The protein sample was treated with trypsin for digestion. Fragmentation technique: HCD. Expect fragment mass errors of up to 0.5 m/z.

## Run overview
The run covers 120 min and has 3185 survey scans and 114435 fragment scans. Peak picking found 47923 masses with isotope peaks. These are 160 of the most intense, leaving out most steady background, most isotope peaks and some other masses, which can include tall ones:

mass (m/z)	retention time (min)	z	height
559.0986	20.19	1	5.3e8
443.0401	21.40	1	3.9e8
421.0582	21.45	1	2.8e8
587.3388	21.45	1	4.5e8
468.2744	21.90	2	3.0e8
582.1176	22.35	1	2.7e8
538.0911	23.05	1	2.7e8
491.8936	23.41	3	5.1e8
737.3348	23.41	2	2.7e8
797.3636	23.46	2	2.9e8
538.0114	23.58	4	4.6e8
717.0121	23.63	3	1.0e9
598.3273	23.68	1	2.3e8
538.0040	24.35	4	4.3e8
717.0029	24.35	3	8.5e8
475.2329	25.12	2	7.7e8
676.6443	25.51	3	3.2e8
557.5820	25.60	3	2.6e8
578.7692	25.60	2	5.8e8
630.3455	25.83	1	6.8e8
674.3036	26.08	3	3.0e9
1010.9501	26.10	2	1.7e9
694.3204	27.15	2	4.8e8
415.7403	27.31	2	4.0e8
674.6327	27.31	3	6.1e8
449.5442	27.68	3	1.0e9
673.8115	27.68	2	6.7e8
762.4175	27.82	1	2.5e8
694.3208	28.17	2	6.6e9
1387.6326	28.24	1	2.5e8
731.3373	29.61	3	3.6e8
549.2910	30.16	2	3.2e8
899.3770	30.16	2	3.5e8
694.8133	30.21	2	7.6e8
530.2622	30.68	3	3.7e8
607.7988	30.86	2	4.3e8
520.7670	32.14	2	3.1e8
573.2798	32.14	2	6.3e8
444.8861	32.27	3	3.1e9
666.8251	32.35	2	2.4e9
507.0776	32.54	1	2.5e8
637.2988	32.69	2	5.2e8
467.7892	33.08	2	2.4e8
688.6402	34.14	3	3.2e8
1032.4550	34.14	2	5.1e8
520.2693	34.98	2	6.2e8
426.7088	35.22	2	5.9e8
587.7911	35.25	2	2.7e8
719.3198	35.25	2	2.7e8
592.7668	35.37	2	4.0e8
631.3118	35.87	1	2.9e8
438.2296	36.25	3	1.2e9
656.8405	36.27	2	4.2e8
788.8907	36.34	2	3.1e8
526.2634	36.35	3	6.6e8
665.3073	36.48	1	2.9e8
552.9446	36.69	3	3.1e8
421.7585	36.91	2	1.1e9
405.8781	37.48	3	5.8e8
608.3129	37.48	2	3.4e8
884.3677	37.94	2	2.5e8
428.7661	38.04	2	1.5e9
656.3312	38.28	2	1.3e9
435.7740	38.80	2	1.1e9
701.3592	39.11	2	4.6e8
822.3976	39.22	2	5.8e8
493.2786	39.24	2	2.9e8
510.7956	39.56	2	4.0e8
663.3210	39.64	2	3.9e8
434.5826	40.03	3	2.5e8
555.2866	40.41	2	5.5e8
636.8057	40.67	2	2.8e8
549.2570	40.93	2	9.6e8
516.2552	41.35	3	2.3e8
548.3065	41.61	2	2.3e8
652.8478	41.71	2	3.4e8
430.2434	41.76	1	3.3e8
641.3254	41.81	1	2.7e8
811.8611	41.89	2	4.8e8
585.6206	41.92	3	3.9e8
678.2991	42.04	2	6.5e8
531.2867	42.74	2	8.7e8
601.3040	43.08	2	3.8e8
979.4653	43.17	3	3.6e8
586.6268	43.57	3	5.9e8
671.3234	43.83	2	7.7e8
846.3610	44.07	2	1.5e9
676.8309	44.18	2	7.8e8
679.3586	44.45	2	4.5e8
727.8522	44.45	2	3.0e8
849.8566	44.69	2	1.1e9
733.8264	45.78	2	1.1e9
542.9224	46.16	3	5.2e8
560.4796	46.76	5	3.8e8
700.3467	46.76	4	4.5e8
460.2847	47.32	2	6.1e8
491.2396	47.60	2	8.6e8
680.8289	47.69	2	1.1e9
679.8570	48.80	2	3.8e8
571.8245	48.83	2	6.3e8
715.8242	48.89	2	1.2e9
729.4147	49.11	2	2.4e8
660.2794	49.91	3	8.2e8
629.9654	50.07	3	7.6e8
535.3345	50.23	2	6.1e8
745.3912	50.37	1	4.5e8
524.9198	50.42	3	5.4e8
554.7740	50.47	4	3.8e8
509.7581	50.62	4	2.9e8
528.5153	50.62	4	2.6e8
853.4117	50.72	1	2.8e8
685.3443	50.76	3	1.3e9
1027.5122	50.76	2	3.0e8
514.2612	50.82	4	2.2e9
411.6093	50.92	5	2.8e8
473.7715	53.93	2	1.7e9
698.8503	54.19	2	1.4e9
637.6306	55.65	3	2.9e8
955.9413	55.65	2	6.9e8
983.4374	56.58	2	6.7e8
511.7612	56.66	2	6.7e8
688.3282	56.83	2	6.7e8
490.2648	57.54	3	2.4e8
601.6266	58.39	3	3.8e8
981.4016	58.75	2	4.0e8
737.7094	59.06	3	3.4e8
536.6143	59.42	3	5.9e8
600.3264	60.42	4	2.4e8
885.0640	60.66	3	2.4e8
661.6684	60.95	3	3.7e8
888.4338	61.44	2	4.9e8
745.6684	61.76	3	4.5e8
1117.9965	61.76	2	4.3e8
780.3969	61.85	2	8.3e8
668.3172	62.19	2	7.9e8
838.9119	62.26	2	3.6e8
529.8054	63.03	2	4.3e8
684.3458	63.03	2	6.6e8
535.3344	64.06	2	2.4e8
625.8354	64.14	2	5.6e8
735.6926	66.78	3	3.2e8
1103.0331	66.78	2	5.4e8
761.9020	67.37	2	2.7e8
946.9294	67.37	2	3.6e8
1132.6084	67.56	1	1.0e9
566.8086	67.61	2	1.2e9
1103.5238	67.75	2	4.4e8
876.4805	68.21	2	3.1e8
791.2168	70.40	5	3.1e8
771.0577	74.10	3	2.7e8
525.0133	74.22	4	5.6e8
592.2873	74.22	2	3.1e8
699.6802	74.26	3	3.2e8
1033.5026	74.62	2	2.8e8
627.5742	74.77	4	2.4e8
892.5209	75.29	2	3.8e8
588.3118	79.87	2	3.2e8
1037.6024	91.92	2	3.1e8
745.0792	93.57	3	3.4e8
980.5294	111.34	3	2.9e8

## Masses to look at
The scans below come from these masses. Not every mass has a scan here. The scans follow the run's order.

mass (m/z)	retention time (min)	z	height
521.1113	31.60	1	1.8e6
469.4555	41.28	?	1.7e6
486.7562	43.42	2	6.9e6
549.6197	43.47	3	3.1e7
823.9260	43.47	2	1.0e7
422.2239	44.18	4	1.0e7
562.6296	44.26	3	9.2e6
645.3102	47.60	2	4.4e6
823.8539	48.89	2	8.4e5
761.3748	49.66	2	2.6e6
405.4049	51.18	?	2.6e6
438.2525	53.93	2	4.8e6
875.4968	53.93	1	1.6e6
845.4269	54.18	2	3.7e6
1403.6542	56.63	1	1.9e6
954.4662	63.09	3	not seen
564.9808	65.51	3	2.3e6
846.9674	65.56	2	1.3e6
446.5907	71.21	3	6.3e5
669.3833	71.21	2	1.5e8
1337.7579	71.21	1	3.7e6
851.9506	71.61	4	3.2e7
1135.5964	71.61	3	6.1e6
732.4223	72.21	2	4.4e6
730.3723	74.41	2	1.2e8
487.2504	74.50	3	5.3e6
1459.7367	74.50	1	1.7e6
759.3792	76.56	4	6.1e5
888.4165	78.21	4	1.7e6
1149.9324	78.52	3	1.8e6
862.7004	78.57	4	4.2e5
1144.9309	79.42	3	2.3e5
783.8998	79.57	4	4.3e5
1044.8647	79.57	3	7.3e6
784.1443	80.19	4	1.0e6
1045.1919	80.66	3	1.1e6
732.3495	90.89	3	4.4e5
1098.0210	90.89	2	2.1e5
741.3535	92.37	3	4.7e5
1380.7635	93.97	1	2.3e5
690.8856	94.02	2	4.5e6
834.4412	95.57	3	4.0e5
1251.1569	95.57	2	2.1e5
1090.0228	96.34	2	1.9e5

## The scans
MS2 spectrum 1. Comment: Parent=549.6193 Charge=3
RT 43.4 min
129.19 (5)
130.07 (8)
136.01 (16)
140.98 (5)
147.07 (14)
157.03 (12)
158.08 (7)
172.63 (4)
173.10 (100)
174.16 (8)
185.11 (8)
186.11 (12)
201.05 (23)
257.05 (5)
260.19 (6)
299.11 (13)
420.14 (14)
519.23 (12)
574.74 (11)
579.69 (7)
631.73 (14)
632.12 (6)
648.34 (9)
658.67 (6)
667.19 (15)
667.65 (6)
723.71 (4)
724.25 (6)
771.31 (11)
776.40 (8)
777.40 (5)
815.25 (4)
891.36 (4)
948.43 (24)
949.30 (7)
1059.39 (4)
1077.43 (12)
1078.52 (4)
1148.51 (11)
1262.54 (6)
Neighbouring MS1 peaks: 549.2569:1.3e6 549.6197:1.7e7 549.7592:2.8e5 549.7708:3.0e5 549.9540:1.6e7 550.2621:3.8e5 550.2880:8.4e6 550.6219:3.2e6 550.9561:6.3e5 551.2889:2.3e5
Suggested sequence: SLLANAEGDKEVC(+57.02)IK
Certainty: confident
Assignments: y1 (147.07) | y2 (260.19) | y3 (420.14) | y4 (519.23) | y5 (648.34) | y6 (776.40) | y7 (891.36) | y8 (948.43) | y9 (1077.43) | y10 (1148.51) | y10^2+ (574.74) | y11 (1262.54) | y11^2+ (631.73) | y12^2+ (667.19) | y13^2+ (723.71) | b2 (201.05) | y1-18 (129.19) | y1-17 (130.07) | y9-18 (1059.39) | y14-18^2+ (771.31) | a2 (173.10) | y6 M+1 (777.40) | y8 M+1 (949.30) | y9 M+1 (1078.52)

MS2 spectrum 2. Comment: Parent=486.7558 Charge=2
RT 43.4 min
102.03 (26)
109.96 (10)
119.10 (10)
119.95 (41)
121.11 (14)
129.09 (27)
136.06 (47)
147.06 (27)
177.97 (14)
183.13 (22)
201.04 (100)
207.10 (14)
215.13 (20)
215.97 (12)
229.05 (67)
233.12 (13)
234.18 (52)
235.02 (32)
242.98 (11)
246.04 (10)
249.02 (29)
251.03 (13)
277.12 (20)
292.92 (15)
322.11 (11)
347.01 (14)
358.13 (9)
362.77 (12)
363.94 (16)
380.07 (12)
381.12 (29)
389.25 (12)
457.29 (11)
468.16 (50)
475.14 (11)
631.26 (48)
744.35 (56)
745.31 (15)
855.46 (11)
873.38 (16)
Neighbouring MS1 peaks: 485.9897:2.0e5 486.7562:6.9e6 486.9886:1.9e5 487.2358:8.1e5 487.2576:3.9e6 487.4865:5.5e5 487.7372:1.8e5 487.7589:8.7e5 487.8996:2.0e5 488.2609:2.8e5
Suggested sequence: VEIYSFSK
Certainty: confident
Assignments: y1 (147.06) | y2 (234.18) | y3 (381.12) | y4 (468.16) | y5 (631.26) | y6 (744.35) | y7 (873.38) | b2 (229.05) | y1-18 (129.09) | a2 (201.04) | imm(F) (119.95) | imm(Y) (136.06) | y6 M+1 (745.31)

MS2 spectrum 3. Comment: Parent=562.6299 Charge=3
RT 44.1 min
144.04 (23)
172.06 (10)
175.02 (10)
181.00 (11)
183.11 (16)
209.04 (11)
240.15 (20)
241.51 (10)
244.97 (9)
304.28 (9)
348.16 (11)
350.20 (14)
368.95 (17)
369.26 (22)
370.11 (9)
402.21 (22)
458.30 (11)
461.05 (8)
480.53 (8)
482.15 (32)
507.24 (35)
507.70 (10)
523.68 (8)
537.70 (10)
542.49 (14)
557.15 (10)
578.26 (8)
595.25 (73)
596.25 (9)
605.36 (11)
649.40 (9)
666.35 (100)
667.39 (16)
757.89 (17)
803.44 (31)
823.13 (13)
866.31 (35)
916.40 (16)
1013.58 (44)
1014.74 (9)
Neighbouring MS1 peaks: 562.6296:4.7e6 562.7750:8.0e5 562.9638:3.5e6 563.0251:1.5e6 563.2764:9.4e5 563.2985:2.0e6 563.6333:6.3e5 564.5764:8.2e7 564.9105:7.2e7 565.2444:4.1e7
Suggested sequence: (+43.01)-QDEEKPLHALLHGR
Certainty: fairly confident
Assignments: y1 (175.02) | y3 (369.26) | y4 (482.15) | y4^2+ (241.51) | y5 (595.25) | y6 (666.35) | y7 (803.44) | y8 (916.40) | y9 (1013.58) | y9^2+ (507.24) | y13^2+ (757.89) | b1 (172.06) | y5-17 (578.26) | y6-17 (649.40) | a1 or b2^2+ (144.04) | y7^2+ or b10^3+ (402.21) | y5 M+1 (596.25) | y6 M+1 (667.39) | y9 M+1 (1014.74)

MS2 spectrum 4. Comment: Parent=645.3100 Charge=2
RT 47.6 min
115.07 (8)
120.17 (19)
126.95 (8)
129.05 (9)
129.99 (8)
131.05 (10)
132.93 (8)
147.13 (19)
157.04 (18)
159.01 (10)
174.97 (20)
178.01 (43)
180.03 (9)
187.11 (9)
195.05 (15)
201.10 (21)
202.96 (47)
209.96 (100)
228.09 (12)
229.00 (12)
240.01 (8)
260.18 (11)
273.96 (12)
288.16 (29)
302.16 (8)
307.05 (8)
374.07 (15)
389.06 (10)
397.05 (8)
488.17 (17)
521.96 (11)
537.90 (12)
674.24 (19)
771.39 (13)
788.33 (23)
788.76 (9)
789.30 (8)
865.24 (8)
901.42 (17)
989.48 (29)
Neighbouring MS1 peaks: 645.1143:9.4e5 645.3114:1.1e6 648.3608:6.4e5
Suggested sequence: SDADLNWNNLK
Certainty: confident
Assignments: y1 (147.13) | y2 (260.18) | y3 (374.07) | y4 (488.17) | y5 (674.24) | y6 (788.33) | y7 (901.42) | b2 (202.96) | b3 (273.96) | b4 (389.06) | y1-18 (129.05) | a2 (174.97) | imm(W) (159.01)

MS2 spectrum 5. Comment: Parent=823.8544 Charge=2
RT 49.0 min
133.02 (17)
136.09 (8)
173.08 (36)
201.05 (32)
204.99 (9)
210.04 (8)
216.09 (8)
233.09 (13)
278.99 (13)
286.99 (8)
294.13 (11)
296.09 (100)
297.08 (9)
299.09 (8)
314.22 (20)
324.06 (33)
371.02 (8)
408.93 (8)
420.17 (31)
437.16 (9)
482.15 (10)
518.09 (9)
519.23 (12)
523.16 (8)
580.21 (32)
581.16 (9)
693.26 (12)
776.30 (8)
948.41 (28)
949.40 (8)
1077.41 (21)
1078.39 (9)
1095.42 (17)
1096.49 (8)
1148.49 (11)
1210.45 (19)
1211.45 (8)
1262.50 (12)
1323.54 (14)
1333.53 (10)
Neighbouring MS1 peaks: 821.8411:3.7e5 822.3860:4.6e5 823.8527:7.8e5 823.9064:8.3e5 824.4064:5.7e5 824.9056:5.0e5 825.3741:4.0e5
Suggested sequence: C(+57.02)YIDGSEEIGNDFK
Certainty: confident
Assignments: y2 (294.13) | y4 (523.16) | y5 (580.21) | y6 (693.26) | y10 (1095.42) | y11 (1210.45) | y12 (1323.54) | b2 (324.06) | b3 (437.16) | y10-18 (1077.41) | a1 (133.02) | a2 (296.09) | imm(Y) (136.09) | y10 M+1 (1096.49) | y11 M+1 (1211.45)

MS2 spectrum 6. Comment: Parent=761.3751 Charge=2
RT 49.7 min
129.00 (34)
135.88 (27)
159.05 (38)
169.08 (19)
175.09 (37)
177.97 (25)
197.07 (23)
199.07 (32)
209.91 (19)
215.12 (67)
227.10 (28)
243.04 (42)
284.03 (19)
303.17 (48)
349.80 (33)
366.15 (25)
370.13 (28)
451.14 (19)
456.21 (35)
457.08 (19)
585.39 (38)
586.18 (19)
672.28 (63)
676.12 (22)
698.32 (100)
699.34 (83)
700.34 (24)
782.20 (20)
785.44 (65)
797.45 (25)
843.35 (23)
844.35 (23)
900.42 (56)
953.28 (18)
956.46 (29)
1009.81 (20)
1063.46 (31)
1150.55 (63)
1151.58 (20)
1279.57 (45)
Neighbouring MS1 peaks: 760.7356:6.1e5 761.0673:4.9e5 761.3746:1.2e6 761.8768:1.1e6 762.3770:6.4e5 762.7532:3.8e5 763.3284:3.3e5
Suggested sequence: LEESYDLSEPLAR
Certainty: confident
Assignments: y1 (175.09) | y4 (456.21) | y5 (585.39) | y6 (672.28) | y7 (785.44) | y8 (900.42) | y8^2+ (451.14) | y9 (1063.46) | y10 (1150.55) | y11 (1279.57) | b2 (243.04) | a2 (215.12) | imm(Y) (135.88) | y10 M+1 (1151.58)

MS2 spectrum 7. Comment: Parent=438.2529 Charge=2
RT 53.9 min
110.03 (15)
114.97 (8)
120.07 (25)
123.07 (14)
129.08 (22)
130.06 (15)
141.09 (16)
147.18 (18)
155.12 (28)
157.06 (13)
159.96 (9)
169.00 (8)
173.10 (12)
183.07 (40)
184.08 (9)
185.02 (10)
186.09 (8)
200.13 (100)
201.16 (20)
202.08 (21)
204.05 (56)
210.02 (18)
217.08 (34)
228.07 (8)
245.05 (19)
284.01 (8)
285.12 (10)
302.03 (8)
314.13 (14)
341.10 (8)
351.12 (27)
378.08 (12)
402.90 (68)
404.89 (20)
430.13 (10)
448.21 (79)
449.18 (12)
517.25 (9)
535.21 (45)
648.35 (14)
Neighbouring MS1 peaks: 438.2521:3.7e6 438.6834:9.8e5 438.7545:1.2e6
Suggested sequence: NLLSPFGK
Certainty: confident
Assignments: y1 (147.18) | y2 (204.05) | y3 (351.12) | y4 (448.21) | y5 (535.21) | y6 (648.35) | b2 (228.07) | b3 (341.10) | y1-18 (129.08) | y5-18 (517.25) | b2-18 (210.02) | a2 (200.13) | imm(F) (120.07) | y4 M+1 (449.18)

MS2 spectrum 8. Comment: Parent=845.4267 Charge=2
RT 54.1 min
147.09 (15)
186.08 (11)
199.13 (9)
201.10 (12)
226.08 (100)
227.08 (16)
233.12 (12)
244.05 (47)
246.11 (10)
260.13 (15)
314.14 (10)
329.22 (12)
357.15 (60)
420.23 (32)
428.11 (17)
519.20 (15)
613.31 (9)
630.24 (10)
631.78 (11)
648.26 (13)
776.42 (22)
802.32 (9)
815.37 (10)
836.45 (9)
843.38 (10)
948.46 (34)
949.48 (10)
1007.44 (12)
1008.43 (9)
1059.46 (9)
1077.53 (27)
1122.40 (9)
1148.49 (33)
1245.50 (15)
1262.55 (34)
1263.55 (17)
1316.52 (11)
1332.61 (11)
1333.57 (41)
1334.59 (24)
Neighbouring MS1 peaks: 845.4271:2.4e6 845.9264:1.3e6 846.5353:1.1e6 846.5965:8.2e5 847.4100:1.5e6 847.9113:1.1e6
Relative to scan 1, the neutral mass is about 43.00 Da heavier. Shared peaks include that scan's y4, y5, y6, y8, y9, y10, y11 and y11^2+. Moved by the same mass: that scan's b2 to 244.05.
Suggested sequence: (+43.01)-SLLANAEGDKEVC(+57.02)IK
Certainty: fairly confident
Assignments: y1 (147.09) | y2 (260.13) | y3 (420.23) | y4 (519.20) | y5 (648.26) | y6 (776.42) | y8 (948.46) | y9 (1077.53) | y10 (1148.49) | y11 (1262.55) | y11^2+ (631.78) | y12 (1333.57) | b2 (244.05) | b3 (357.15) | b4 (428.11) | b6 (613.31) | y5-18 (630.24) | y9-18 (1059.46) | y11-17 (1245.50) | y12-17 (1316.52) | b2-18 (226.08) | a3 (329.22) | precursor-18^2+ (836.45) | y8 M+1 (949.48) | y11 M+1 (1263.55) | y12 M+1 (1334.59)

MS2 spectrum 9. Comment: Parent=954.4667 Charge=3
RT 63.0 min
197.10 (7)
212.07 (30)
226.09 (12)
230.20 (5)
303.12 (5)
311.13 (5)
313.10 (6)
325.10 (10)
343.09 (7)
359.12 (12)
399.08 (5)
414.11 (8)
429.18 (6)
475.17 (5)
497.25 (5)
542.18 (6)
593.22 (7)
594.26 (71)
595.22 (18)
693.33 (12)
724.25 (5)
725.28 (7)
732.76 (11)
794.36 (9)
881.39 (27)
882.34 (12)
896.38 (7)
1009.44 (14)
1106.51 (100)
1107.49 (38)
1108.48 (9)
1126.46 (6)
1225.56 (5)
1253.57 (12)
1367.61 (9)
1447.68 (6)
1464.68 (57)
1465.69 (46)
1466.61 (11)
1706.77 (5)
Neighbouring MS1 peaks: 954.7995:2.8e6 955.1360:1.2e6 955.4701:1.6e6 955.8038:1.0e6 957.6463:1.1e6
Suggested sequence: LTQAQTFDYSEIPNFPQSTVPGHAGR
Certainty: confident
Assignments: y3 (303.12) | y5 (497.25) | y6 (594.26) | y7 (693.33) | y8 (794.36) | y9 (881.39) | y10 (1009.44) | y11 (1106.51) | y12 (1253.57) | y13 (1367.61) | y14 (1464.68) | y14^2+ (732.76) | y16 (1706.77) | b3 (343.09) | b4 (414.11) | b5 (542.18) | y14-17 (1447.68) | b2-18 (197.10) | b3-18 (325.10) | y6 M+1 (595.22) | y9 M+1 (882.34) | y11 M+1 (1107.49) | y14 M+1 (1465.69)

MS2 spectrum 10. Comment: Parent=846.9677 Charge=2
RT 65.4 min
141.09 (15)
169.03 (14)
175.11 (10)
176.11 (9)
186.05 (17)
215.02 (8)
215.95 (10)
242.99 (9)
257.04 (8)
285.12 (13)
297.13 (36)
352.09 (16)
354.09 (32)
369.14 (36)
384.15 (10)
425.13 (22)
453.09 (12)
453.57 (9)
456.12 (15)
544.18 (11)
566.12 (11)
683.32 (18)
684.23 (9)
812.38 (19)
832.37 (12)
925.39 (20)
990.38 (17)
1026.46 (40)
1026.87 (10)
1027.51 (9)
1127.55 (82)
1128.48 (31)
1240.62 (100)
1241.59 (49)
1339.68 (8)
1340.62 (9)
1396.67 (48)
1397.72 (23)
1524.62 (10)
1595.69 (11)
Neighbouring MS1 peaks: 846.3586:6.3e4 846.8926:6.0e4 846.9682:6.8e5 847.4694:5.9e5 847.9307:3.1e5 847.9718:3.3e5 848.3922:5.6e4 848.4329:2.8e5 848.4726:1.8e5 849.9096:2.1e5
Suggested sequence: PAQGVITTLENISPPR
Certainty: confident
Assignments: y1 (175.11) | y3 (369.14) | y4 (456.12) | y6 (683.32) | y7 (812.38) | y8 (925.39) | y9 (1026.46) | y10 (1127.55) | y11 (1240.62) | y12 (1339.68) | y13 (1396.67) | y14 (1524.62) | y15 (1595.69) | b2 (169.03) | b3 (297.13) | b4 (354.09) | b5 (453.09) | b6 (566.12) | y3-17 (352.09) | a2 (141.09) | a5 (425.13) | y6 M+1 (684.23) | y10 M+1 (1128.48) | y11 M+1 (1241.59) | y13 M+1 (1397.72)

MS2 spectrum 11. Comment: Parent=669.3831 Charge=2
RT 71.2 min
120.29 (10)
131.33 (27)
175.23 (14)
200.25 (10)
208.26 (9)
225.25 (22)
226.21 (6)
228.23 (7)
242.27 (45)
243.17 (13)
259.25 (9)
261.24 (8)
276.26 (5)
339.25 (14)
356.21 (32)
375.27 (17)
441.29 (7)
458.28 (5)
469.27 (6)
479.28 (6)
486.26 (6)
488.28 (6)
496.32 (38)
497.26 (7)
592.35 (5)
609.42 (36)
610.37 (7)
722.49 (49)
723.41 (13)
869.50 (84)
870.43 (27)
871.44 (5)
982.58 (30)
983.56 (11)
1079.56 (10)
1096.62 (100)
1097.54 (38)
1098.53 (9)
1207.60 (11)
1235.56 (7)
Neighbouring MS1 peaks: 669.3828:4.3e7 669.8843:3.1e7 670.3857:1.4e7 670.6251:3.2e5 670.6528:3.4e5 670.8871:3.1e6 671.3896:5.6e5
Suggested sequence: LQNLFLIGYTR
Certainty: confident
Assignments: y1 (175.23) | y2 (276.26) | y4 (496.32) | y5 (609.42) | y6 (722.49) | y7 (869.50) | y8 (982.58) | y9 (1096.62) | b2 (242.27) | b3 (356.21) | b4 (469.27) | y2-17 (259.25) | y4-17 (479.28) | y5-17 (592.35) | y9-17 (1079.56) | b2-17 (225.25) | b3-17 (339.25) | a4 (441.29) | imm(F) (120.29) | y4 M+1 (497.26) | y5 M+1 (610.37) | y6 M+1 (723.41) | y7 M+1 (870.43) | y8 M+1 (983.56) | y9 M+1 (1097.54)

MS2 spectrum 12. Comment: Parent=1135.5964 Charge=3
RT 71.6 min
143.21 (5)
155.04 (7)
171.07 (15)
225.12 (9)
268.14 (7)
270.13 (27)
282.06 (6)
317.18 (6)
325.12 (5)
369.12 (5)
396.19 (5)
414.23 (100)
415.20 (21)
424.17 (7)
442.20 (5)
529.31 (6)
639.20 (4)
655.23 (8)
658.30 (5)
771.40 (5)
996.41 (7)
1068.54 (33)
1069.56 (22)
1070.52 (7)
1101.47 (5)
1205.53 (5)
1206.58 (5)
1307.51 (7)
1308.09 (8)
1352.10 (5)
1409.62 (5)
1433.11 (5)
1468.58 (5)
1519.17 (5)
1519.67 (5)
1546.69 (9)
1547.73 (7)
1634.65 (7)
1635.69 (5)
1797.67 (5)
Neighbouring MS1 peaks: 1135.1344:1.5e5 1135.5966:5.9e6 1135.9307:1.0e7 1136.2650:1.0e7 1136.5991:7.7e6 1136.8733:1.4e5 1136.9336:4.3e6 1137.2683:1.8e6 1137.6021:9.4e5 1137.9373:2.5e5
Suggested sequence: GIVVTAYSPLGSPDRPWAKPEDPSILEDPGIK
Certainty: fairly confident
Assignments: y3 (317.18) | y4 (414.23) | y5 (529.31) | y6 (658.30) | y7 (771.40) | y10 (1068.54) | y13 (1409.62) | y24^2+ (1308.09) | b2 (171.07) | b3 (270.13) | b4 (369.12) | y14-18 (1519.67) | a2 (143.21) | y4 M+1 (415.20) | y10 M+1 (1069.56)

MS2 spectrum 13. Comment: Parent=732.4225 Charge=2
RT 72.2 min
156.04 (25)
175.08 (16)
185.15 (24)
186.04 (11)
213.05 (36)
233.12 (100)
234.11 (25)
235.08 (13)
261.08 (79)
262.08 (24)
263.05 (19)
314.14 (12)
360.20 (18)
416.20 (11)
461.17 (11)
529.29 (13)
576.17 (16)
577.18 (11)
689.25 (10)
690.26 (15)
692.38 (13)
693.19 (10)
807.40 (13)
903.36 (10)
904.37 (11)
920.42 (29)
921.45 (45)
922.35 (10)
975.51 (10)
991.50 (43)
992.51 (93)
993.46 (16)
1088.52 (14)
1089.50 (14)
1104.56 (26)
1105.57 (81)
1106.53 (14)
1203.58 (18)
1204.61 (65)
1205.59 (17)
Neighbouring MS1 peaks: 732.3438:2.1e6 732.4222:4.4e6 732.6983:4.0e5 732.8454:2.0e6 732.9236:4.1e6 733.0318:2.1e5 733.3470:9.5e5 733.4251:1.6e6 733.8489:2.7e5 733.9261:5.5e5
Suggested sequence: FIVLANNYLQIR
Certainty: confident
Assignments: y1 (175.08) | y3 (416.20) | y4 (529.29) | y5 (692.38) | y7 (920.42) | y7^2+ (461.17) | y8 (991.50) | y9 (1104.56) | y10 (1203.58) | b2 (261.08) | b3 (360.20) | y7-17 (903.36) | a2 (233.12)

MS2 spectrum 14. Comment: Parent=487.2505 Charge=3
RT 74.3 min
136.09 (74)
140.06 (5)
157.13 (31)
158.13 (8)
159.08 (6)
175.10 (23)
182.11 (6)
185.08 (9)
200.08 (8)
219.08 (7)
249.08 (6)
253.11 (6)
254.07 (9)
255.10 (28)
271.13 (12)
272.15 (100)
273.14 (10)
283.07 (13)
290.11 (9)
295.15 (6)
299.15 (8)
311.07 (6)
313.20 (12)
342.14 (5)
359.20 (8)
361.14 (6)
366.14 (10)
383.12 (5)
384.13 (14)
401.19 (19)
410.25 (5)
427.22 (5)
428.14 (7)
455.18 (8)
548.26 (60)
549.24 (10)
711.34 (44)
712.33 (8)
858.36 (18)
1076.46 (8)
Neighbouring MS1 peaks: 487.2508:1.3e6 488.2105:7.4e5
Suggested sequence: AIQAAFFYFEPR
Certainty: confident
Assignments: y1 (175.10) | y2 (272.15) | y3 (401.19) | y4 (548.26) | y5 (711.34) | y6 (858.36) | y8 (1076.46) | b2 (185.08) | b3 (313.20) | b5 (455.18) | y2-18 (254.07) | y2-17 (255.10) | y3-18 (383.12) | b3-18 (295.15) | a5 (427.22) | a2 or y1-18 (157.13) | b7-18^2+ or b4-18 (366.14) | b4 or y3-17 (384.13) | imm(Y) (136.09) | y4 M+1 (549.24) | y5 M+1 (712.33)

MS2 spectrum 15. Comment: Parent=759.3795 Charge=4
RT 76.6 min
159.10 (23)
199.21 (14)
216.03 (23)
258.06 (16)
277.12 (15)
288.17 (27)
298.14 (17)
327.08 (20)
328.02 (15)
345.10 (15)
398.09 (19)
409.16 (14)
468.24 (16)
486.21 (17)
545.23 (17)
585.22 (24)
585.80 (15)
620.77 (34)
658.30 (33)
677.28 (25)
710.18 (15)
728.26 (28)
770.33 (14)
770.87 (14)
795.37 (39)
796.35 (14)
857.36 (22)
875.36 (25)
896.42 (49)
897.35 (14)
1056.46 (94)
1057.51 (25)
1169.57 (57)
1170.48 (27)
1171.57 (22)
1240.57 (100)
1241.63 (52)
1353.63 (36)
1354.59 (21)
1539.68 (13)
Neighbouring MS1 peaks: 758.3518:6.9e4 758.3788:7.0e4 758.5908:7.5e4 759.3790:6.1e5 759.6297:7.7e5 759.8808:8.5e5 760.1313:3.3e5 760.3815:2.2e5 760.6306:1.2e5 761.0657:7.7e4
Suggested sequence: ELKDQNFFESQESVIALC(+57.02)THLQELR
Certainty: confident
Assignments: y2 (288.17) | y4 (545.23) | y5 (658.30) | y6 (795.37) | y6^2+ (398.09) | y7 (896.42) | y8 (1056.46) | y9 (1169.57) | y9^2+ (585.22) | y10 (1240.57) | y10^2+ (620.77) | y11 (1353.63) | y11^2+ (677.28) | y13 (1539.68) | y13^2+ (770.33) | b4 (486.21) | b6 (728.26) | b7 (875.36) | b4-18 (468.24) | b7-18 (857.36) | y6 M+1 (796.35) | y7 M+1 (897.35) | y8 M+1 (1057.51) | y9 M+1 (1170.48) | y10 M+1 (1241.63) | y11 M+1 (1354.59)

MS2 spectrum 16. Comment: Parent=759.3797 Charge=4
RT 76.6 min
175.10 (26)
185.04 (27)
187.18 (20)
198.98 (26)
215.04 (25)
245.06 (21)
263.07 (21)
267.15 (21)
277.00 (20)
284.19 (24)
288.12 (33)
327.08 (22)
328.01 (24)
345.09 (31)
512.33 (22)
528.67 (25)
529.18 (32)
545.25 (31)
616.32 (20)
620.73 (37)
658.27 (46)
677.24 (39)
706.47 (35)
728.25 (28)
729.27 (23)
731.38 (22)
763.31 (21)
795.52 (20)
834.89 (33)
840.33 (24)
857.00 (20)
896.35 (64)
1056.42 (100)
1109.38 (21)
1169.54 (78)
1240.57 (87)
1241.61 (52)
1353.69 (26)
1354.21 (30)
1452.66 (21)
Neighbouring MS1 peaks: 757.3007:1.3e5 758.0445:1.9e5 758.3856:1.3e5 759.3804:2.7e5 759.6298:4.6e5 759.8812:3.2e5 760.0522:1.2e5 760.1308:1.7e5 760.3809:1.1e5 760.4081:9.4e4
The same precursor as scan 15 and at about the same time. Shared peaks include that scan's y6, y7, y8, y9, y10, y10^2+, y11 and y11^2+.
Suggested sequence: ELKDQNFFESQESVIALC(+57.02)THLQELR
Certainty: confident
Assignments: y1 (175.10) | y2 (288.12) | y4 (545.25) | y5 (658.27) | y6 (795.52) | y7 (896.35) | y8 (1056.42) | y8^2+ (529.18) | y9 (1169.54) | y10 (1240.57) | y10^2+ (620.73) | y11 (1353.69) | y11^2+ (677.24) | y12 (1452.66) | y14^2+ (834.89) | b6 (728.25) | a2 (215.04) | y10 M+1 (1241.61)

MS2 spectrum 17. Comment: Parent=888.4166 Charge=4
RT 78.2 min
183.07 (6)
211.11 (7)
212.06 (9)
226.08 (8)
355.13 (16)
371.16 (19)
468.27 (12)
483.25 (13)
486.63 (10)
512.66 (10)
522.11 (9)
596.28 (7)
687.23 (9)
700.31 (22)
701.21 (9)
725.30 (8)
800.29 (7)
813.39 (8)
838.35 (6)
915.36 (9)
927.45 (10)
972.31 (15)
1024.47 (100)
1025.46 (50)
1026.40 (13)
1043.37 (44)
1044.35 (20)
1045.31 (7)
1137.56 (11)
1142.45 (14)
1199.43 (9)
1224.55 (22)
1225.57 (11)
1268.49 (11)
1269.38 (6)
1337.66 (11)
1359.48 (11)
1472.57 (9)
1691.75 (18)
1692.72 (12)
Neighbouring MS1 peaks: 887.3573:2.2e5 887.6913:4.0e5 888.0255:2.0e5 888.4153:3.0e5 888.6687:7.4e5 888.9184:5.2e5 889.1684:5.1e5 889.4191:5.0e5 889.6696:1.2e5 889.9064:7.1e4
Suggested sequence: HQC(+57.02)TC(+57.02)IDGAVGC(+57.02)IPLC(+57.02)PQELSLPNLGC(+57.02)PN(+0.98)LR
Certainty: leaning
Could also be: HQC(+57.02)TC(+57.02)IDGAVGC(+57.02)IPLC(+57.02)PQELSLPN(+0.98)LGC(+57.02)PNLR (doubtful)
Assignments, assuming the first: b5 (687.23) | b6 (800.29) | b7 (915.36) | b8 (972.31) | b8^2+ (486.63) | b9 (1043.37) | b9^2+ (522.11) | b10 (1142.45) | b11 (1199.43) | b12 (1359.48) | b13 (1472.57) | y4-17 (483.25) | y6-17 (700.31) | y7-17 (813.39) | y8-17 (927.45) | y9-17 (1024.47) | y10-17 (1137.56) | y11-17 (1224.55) | y12-17 (1337.66) | y6-17 M+1 (701.21) | y9-17 M+1 (1025.46) | b9 M+1 (1044.35) | y11-17 M+1 (1225.57)

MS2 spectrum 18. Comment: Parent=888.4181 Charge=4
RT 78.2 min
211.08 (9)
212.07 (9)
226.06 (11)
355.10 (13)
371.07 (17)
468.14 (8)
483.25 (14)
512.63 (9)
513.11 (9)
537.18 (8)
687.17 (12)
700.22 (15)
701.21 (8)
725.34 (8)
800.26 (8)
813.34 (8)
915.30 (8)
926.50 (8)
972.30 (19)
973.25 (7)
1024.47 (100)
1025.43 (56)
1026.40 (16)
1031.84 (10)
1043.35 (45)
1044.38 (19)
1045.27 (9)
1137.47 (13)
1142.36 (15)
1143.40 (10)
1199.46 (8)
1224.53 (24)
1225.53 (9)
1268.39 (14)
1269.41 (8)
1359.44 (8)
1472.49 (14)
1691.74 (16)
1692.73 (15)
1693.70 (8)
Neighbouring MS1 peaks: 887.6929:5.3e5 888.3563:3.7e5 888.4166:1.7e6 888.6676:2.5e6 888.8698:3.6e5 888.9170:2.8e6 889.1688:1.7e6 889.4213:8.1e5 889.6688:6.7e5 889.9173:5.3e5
Suggested sequence: HQC(+57.02)TC(+57.02)IDGAVGC(+57.02)IPLC(+57.02)PQELSLPNLGC(+57.02)PNLR selected as M+1
Certainty: tentative
Could also be: HQC(+57.02)TC(+57.02)IDGAVGC(+57.02)IPLC(+57.02)PQELSLPNLGC(+57.02)PN(+0.98)LR (tentative); HQC(+57.02)TC(+57.02)IDGAVGC(+57.02)IPLC(+57.02)PQELSLPN(+0.98)LGC(+57.02)PNLR (doubtful)
The extra dalton could be deamidation or an isotope peak.
Assignments, assuming the first: b5 (687.17) | b6 (800.26) | b7 (915.30) | b8 (972.30) | b9 (1043.35) | b10 (1142.36) | b11 (1199.46) | b12 (1359.44) | b13 (1472.49) | b8 M+1 (973.25) | b9 M+1 (1044.38) | b10 M+1 (1143.40)

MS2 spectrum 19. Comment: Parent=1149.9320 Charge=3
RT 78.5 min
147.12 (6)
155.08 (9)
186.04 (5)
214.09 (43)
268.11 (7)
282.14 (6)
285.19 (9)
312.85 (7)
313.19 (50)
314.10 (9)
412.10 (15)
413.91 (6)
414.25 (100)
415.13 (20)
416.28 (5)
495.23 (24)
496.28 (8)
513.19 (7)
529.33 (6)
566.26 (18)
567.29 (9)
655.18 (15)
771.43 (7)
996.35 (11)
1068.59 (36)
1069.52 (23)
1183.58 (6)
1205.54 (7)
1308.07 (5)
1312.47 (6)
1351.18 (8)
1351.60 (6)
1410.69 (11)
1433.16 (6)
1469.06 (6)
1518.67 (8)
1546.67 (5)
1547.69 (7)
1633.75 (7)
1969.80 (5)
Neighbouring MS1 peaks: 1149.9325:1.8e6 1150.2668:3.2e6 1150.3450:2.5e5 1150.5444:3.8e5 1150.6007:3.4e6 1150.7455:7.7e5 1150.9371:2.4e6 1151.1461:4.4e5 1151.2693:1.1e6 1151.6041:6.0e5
Suggested sequence: (+43.01)-GIVVTAYSPLGSPDRPWAKPEDPSILEDPGIK
Certainty: tentative
Assignments: y1 (147.12) | y4 (414.25) | y5 (529.33) | y7 (771.43) | y10 (1068.59) | y11 (1183.58) | y24^2+ (1308.07) | y25^2+ (1351.18) | y26^2+ (1433.16) | y28^2+ (1518.67) | b2 (214.09) | b3 (313.19) | b4 (412.10) | b5 (513.19) | b5-18 (495.23) | b6-18 (566.26) | a2 (186.04) | a3 (285.19) | y4 M+1 (415.13) | b5-18 M+1 (496.28) | b6-18 M+1 (567.29) | y10 M+1 (1069.52)

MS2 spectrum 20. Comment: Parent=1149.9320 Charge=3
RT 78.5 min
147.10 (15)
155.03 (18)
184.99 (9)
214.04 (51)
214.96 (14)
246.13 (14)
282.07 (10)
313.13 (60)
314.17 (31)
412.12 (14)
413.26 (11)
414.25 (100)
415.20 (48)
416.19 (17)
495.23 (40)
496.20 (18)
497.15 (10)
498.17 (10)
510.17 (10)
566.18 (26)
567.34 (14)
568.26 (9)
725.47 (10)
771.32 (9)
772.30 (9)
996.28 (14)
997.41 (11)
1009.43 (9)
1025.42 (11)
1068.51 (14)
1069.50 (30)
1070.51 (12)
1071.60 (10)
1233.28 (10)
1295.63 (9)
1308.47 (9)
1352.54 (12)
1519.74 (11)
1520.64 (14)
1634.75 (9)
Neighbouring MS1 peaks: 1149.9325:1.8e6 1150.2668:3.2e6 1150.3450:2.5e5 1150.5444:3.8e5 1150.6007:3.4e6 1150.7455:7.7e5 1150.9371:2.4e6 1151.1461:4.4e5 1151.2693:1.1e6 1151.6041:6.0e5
Suggested sequence: (+43.01)-GIVVTAYSPLGSPDRPWAKPEDPSILEDPGIK
Certainty: tentative
Assignments: y1 (147.10) | y4 (414.25) | y7 (771.32) | y10 (1068.51) | b2 (214.04) | b3 (313.13) | b4 (412.12) | y12-17 (1295.63) | y14-18 (1519.74) | y14-17 (1520.64) | b5-18 (495.23) | b6-18 (566.18) | b5-18 M+1 (496.20)

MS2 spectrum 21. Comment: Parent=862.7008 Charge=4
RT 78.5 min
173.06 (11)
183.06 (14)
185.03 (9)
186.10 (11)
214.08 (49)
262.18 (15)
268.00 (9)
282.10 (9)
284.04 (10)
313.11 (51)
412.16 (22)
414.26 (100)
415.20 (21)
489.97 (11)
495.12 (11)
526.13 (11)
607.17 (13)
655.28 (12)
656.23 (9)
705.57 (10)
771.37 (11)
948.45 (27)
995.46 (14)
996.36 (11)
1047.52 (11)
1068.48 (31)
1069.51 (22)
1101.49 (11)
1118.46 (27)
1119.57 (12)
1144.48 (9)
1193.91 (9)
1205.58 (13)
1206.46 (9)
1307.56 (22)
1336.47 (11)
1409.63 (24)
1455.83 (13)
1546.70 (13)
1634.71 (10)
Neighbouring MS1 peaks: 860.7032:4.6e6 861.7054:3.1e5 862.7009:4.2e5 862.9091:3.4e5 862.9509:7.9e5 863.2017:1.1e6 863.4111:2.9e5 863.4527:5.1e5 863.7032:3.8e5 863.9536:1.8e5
Suggested sequence: (+43.01)-GIVVTAYSPLGSPDRPWAKPEDPSILEDPGIK
Certainty: tentative
Assignments: y4 (414.26) | y7 (771.37) | y10 (1068.48) | y13 (1409.63) | y13^2+ (705.57) | y24^2+ (1307.56) | b2 (214.08) | b3 (313.11) | b4 (412.16) | b11 (1101.49) | b5-18 (495.12) | a2 (186.10) | y4 M+1 (415.20) | y10 M+1 (1069.51)

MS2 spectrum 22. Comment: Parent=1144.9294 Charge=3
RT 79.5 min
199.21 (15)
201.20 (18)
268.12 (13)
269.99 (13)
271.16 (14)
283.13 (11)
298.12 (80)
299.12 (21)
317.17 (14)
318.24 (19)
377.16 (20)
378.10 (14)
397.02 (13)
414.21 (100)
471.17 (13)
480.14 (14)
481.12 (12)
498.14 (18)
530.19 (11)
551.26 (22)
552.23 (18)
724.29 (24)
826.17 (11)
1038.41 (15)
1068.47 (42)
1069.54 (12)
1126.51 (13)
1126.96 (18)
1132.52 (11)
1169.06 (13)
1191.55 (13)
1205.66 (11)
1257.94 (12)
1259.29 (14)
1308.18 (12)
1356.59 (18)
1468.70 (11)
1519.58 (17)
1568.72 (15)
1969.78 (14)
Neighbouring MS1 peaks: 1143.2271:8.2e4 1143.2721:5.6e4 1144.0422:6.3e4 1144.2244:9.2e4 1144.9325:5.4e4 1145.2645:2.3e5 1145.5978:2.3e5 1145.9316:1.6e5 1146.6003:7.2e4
Suggested sequence: (+27.99)-GIVVTAYSPLGSPDRPWAKPEDPSILEDPGIK
Certainty: tentative
Assignments: y3 (317.17) | y4 (414.21) | y10 (1068.47) | y23^2+ (1259.29) | y24^2+ (1308.18) | y27^2+ (1468.70) | y29^2+ (1568.72) | b3 (298.12) | b5 (498.14) | b5-18 (480.14) | b6-18 (551.26) | b4^2+ or b2 (199.21) | y10 M+1 (1069.54)

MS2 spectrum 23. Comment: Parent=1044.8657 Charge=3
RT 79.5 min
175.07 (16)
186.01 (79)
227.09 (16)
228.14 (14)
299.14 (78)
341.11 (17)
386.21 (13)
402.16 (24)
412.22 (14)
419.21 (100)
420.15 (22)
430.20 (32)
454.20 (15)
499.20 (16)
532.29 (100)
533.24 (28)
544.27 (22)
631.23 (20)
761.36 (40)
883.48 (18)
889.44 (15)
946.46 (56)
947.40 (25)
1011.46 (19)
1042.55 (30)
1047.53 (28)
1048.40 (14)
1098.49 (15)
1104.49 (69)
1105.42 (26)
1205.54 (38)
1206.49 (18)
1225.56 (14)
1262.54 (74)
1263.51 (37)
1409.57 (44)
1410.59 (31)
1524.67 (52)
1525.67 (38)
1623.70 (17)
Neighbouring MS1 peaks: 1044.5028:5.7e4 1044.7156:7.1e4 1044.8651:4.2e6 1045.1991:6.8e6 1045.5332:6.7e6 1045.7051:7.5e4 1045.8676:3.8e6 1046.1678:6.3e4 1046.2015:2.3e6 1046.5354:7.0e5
Suggested sequence: ANLLSPFGKNPELQVDFGTGTGQGGDIPFR
Certainty: confident
Assignments: y1 (175.07) | y3 (419.21) | y4 (532.29) | y7 (761.36) | y8 (889.44) | y9 (946.46) | y10 (1047.53) | y11 (1104.49) | y12 (1205.54) | y13 (1262.54) | y14 (1409.57) | y15 (1524.67) | y16 (1623.70) | b2 (186.01) | b3 (299.14) | b4 (412.22) | b5 (499.20) | b10 (1042.55) | y3-17 (402.16) | y3 M+1 (420.15) | y4 M+1 (533.24) | y9 M+1 (947.40) | y10 M+1 (1048.40) | y11 M+1 (1105.42) | y12 M+1 (1206.49) | y13 M+1 (1263.51) | y14 M+1 (1410.59) | y15 M+1 (1525.67)

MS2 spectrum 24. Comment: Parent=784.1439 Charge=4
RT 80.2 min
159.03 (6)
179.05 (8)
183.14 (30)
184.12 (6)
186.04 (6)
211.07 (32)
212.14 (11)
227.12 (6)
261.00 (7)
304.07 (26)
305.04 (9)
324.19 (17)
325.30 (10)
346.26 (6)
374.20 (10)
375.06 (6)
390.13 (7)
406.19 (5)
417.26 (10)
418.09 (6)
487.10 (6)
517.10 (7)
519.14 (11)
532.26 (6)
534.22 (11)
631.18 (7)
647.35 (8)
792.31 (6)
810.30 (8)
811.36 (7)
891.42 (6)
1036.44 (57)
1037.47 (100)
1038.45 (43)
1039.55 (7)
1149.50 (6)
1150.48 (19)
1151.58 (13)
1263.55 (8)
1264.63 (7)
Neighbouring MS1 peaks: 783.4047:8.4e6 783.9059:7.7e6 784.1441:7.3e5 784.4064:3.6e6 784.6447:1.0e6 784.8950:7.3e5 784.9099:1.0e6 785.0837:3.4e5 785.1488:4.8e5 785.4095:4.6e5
Suggested sequence: no peptide assigned

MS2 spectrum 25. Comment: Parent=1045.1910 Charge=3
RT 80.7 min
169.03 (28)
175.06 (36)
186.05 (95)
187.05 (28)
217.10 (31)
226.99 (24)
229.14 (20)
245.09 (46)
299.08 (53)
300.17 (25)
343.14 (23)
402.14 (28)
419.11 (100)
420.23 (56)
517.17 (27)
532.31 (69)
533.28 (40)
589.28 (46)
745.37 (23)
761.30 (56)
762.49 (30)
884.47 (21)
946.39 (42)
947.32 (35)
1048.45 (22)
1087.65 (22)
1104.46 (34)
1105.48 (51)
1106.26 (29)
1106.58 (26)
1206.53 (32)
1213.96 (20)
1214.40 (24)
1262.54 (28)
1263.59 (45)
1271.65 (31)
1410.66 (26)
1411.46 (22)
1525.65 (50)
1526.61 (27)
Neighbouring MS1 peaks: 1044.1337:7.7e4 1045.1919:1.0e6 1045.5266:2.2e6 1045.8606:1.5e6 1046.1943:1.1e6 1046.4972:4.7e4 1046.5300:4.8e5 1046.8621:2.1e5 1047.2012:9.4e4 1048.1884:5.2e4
Suggested sequence: ANLLSPFGKNPELQVDFGTGTGEGGDIPFR
Certainty: fairly confident
Assignments: y1 (175.06) | y3 (419.11) | y4 (532.31) | y7 (761.30) | y10 (1048.45) | y11 (1105.48) | y12 (1206.53) | y13 (1263.59) | y14 (1410.66) | y15 (1525.65) | b2 (186.05) | b3 (299.08) | y3-17 (402.14) | b2-17 (169.03) | y7 M+1 (762.49) | y14 M+1 (1411.46) | y15 M+1 (1526.61)

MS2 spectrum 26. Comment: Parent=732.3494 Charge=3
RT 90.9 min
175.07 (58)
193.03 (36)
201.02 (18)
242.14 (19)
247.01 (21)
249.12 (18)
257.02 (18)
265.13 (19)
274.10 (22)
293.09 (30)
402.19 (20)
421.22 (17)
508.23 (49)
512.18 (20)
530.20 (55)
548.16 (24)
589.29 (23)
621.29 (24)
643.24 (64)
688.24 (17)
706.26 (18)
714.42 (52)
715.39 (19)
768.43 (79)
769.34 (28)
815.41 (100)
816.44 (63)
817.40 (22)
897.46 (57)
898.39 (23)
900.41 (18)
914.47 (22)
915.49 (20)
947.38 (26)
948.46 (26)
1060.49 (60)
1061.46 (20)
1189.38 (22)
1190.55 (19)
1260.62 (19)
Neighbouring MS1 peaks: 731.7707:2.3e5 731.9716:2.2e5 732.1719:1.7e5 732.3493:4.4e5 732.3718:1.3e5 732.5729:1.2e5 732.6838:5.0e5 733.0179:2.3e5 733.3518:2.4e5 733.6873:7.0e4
Suggested sequence: ESTM(+15.99)TLQQAEYEFLSFVR
Certainty: confident
Assignments: y1 (175.07) | y2 (274.10) | y3 (421.22) | y4 (508.23) | y5 (621.29) | y6 (768.43) | y7 (897.46) | y8 (1060.49) | y10 (1260.62) | y13^2+ (815.41) | b12^2+ (714.42) | y2-17 (257.02) | b5-18 (548.16) | y6 M+1 (769.34) | y7 M+1 (898.39) | y8 M+1 (1061.46)

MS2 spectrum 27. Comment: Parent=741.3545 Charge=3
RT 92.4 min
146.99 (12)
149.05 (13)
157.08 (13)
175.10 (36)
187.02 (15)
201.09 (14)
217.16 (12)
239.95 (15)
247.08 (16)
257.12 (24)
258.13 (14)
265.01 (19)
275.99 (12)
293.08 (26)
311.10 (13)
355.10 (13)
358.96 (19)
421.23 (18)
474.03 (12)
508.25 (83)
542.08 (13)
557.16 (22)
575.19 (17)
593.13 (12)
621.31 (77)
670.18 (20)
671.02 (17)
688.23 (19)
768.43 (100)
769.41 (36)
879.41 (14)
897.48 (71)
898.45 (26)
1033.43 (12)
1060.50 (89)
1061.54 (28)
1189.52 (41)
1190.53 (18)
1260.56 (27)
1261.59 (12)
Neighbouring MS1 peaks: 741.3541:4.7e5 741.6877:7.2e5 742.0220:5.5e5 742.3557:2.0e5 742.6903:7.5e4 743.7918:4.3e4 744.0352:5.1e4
Suggested sequence: no peptide assigned

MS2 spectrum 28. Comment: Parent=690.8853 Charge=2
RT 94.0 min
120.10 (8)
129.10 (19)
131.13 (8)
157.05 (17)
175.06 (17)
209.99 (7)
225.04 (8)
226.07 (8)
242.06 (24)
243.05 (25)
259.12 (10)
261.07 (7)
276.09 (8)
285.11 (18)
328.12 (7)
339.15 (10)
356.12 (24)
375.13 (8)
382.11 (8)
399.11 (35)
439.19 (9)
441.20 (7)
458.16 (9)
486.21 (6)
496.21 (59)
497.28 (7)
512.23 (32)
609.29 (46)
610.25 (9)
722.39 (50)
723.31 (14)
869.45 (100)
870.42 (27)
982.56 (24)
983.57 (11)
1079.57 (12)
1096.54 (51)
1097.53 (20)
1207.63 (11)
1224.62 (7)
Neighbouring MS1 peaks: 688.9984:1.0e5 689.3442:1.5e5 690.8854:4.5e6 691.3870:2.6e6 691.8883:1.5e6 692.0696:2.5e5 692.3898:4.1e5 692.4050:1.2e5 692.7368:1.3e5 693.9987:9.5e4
Compared with scan 11, this peptide measures about 43.00 Da heavier. The peaks in common include scan 11's y1, y2, y4, y5, y6, y7, y8 and y9. Moved by the same mass: that scan's b2 to 285.11, b3 to 399.11, b4 to 512.23.
Suggested sequence: (+43.01)-LQNLFLIGYTR
Certainty: fairly confident
Assignments: y1 (175.06) | y2 (276.09) | y3 (439.19) | y4 (496.21) | y5 (609.29) | y6 (722.39) | y7 (869.45) | y8 (982.56) | y9 (1096.54) | y10 (1224.62) | b1 (157.05) | b2 (285.11) | b3 (399.11) | b4 (512.23) | y2-17 (259.12) | y9-17 (1079.57) | y10-17 (1207.63) | b3-17 (382.11) | a1 (129.10) | imm(F) (120.10) | y4 M+1 (497.28) | y5 M+1 (610.25) | y6 M+1 (723.31) | y7 M+1 (870.42) | y8 M+1 (983.57) | y9 M+1 (1097.53)

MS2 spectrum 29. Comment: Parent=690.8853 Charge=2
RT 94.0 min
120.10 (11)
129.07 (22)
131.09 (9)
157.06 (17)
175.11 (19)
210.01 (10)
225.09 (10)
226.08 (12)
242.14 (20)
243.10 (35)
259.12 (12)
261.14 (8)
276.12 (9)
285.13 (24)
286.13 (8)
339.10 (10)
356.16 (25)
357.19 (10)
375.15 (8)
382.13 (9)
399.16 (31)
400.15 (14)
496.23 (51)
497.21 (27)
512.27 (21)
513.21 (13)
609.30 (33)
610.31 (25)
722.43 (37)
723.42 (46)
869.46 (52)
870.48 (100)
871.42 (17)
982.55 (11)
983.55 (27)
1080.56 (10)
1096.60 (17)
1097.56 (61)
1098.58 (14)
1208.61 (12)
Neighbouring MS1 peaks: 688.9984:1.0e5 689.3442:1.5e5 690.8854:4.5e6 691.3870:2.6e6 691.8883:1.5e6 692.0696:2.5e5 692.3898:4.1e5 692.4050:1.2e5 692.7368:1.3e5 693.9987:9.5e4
The same precursor as scan 28 and at about the same time. Shared peaks include that scan's y1, y2, y4, y5, y6, y7, y8 and y9.
Suggested sequence: (+43.01)-LQNLFLIGYTR
Certainty: fairly confident
Assignments: y1 (175.11) | y2 (276.12) | y4 (496.23) | y5 (609.30) | y6 (722.43) | y7 (869.46) | y8 (982.55) | y9 (1096.60) | b1 (157.06) | b2 (285.13) | b3 (399.16) | b4 (512.27) | y2-17 (259.12) | b3-17 (382.13) | a1 (129.07) | imm(F) (120.10)

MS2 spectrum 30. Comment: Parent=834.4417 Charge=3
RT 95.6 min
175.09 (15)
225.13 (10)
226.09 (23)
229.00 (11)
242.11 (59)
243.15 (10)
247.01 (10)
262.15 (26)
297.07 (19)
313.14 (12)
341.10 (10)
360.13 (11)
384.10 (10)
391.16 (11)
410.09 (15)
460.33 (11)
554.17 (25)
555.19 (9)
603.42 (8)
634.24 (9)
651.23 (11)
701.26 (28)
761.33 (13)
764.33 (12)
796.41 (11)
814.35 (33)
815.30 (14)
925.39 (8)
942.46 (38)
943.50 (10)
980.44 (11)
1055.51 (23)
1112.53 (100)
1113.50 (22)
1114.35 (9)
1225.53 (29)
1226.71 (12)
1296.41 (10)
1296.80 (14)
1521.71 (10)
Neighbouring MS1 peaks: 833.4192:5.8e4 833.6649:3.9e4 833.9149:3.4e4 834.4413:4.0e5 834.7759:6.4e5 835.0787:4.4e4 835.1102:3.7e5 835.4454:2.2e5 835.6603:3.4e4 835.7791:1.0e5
Suggested sequence: LQVFYIESPQAIGLQLFYESR
Certainty: confident
Assignments: y1 (175.09) | y2 (262.15) | y3 (391.16) | y4 (554.17) | y5 (701.26) | y6 (814.35) | y7 (942.46) | y8 (1055.51) | y9 (1112.53) | y10 (1225.53) | y11 (1296.80) | y13 (1521.71) | y13^2+ (761.33) | b2 (242.11) | b3 (341.10) | b5 (651.23) | b6 (764.33) | b8 (980.44) | b10^2+ (603.42) | y7-17 (925.39) | b2-17 (225.13) | b5-17 (634.24) | a3 (313.14) | y4 M+1 (555.19) | y6 M+1 (815.30) | y7 M+1 (943.50) | y9 M+1 (1113.50) | y10 M+1 (1226.71)

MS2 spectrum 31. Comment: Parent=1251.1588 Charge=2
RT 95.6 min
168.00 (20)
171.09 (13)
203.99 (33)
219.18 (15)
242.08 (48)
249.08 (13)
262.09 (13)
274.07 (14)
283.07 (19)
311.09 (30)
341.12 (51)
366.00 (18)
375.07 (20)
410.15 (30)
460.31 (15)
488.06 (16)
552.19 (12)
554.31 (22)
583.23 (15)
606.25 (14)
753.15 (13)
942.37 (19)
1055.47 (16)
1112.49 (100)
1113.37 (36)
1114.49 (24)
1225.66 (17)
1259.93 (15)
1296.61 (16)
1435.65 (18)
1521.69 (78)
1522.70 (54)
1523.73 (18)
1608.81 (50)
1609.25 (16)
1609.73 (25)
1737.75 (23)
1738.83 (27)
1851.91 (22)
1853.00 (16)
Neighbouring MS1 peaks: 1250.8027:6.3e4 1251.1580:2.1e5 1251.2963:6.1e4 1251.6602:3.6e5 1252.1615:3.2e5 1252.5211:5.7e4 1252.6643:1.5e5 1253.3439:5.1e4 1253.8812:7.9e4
The same neutral mass as scan 30, at another charge and at about the same time. The peaks in common include scan 30's y2, y4, y7, y8, y9, y10, y11 and y13.
Suggested sequence: LQVFYIESPQAIGLQLFYESR
Certainty: confident
Assignments: y2 (262.09) | y4 (554.31) | y7 (942.37) | y8 (1055.47) | y9 (1112.49) | y10 (1225.66) | y11 (1296.61) | y13 (1521.69) | y14 (1608.81) | y15 (1737.75) | b2 (242.08) | b3 (341.12) | b4 (488.06) | a4 (460.31) | y9 M+1 (1113.37) | y13 M+1 (1522.70) | y15 M+1 (1738.83)

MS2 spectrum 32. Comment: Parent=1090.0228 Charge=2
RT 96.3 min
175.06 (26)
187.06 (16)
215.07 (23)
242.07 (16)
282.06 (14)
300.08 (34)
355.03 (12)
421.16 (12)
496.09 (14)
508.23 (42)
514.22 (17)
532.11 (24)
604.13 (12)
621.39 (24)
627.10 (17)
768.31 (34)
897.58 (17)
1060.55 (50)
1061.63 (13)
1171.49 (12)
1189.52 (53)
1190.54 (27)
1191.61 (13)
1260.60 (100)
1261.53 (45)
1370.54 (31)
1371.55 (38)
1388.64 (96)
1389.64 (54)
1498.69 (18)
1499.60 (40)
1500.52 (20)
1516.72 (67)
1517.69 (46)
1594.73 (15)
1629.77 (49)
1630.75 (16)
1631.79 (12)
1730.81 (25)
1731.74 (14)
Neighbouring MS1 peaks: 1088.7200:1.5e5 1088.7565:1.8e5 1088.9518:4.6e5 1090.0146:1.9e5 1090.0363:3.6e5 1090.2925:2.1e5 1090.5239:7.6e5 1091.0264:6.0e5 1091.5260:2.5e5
Against scan 26, this peptide measures about 16.00 Da lighter. Shared peaks include that scan's y1, y4, y5, y6, y7, y8 and y10.
Suggested sequence: ESTMTLQQAEYEFLSFVR
Certainty: confident
Assignments: y1 (175.06) | y4 (508.23) | y5 (621.39) | y6 (768.31) | y7 (897.58) | y8 (1060.55) | y9 (1189.52) | y10 (1260.60) | y11 (1388.64) | y12 (1516.72) | y13 (1629.77) | y14 (1730.81) | y9-18 (1171.49) | y12-18 (1498.69) | b3-18 (300.08) | b5-18 (532.11) | y3 or a4 (421.16) | y8 M+1 (1061.63) | y9 M+1 (1190.54) | y10 M+1 (1261.53) | y11 M+1 (1389.64) | y12 M+1 (1517.69) | y13 M+1 (1630.75) | y14 M+1 (1731.74)

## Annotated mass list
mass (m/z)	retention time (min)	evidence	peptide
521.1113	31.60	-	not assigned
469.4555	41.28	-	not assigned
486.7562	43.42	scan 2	VEIYSFSK
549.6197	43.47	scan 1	SLLANAEGDKEVC(+57.02)IK
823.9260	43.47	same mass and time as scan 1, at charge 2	SLLANAEGDKEVC(+57.02)IK
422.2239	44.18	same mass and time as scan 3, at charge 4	(+43.01)-QDEEKPLHALLHGR
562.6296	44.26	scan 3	(+43.01)-QDEEKPLHALLHGR
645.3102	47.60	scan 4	SDADLNWNNLK
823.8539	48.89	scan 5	C(+57.02)YIDGSEEIGNDFK
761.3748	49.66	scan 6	LEESYDLSEPLAR
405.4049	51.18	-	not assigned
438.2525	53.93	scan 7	NLLSPFGK
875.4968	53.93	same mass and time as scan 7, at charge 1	NLLSPFGK
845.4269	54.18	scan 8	(+43.01)-SLLANAEGDKEVC(+57.02)IK
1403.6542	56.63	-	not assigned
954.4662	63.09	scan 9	LTQAQTFDYSEIPNFPQSTVPGHAGR
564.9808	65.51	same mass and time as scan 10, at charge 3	PAQGVITTLENISPPR
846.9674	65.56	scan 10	PAQGVITTLENISPPR
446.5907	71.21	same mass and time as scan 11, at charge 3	LQNLFLIGYTR
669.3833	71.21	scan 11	LQNLFLIGYTR
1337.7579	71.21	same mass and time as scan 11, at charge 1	LQNLFLIGYTR
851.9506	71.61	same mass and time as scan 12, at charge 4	GIVVTAYSPLGSPDRPWAKPEDPSILEDPGIK
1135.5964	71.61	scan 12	GIVVTAYSPLGSPDRPWAKPEDPSILEDPGIK
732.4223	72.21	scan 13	FIVLANNYLQIR
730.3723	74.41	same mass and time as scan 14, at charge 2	AIQAAFFYFEPR
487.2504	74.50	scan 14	AIQAAFFYFEPR
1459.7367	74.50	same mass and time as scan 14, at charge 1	AIQAAFFYFEPR
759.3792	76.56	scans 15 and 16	ELKDQNFFESQESVIALC(+57.02)THLQELR
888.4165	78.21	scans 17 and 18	HQC(+57.02)TC(+57.02)IDGAVGC(+57.02)IPLC(+57.02)PQELSLPNLGC(+57.02)PN(+0.98)LR (uncertain)
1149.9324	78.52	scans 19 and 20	(+43.01)-GIVVTAYSPLGSPDRPWAKPEDPSILEDPGIK (only a guess)
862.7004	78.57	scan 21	(+43.01)-GIVVTAYSPLGSPDRPWAKPEDPSILEDPGIK (only a guess)
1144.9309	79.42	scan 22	(+27.99)-GIVVTAYSPLGSPDRPWAKPEDPSILEDPGIK (only a guess)
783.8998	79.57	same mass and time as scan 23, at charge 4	ANLLSPFGKNPELQVDFGTGTGQGGDIPFR
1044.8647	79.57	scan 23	ANLLSPFGKNPELQVDFGTGTGQGGDIPFR
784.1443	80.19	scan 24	not assigned
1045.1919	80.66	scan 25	ANLLSPFGKNPELQVDFGTGTGEGGDIPFR
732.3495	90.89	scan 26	ESTM(+15.99)TLQQAEYEFLSFVR
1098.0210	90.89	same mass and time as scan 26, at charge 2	ESTM(+15.99)TLQQAEYEFLSFVR
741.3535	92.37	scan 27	not assigned
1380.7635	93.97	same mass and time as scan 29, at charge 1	(+43.01)-LQNLFLIGYTR
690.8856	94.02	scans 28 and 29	(+43.01)-LQNLFLIGYTR
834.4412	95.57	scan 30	LQVFYIESPQAIGLQLFYESR
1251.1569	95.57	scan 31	LQVFYIESPQAIGLQLFYESR
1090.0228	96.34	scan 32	ESTMTLQQAEYEFLSFVR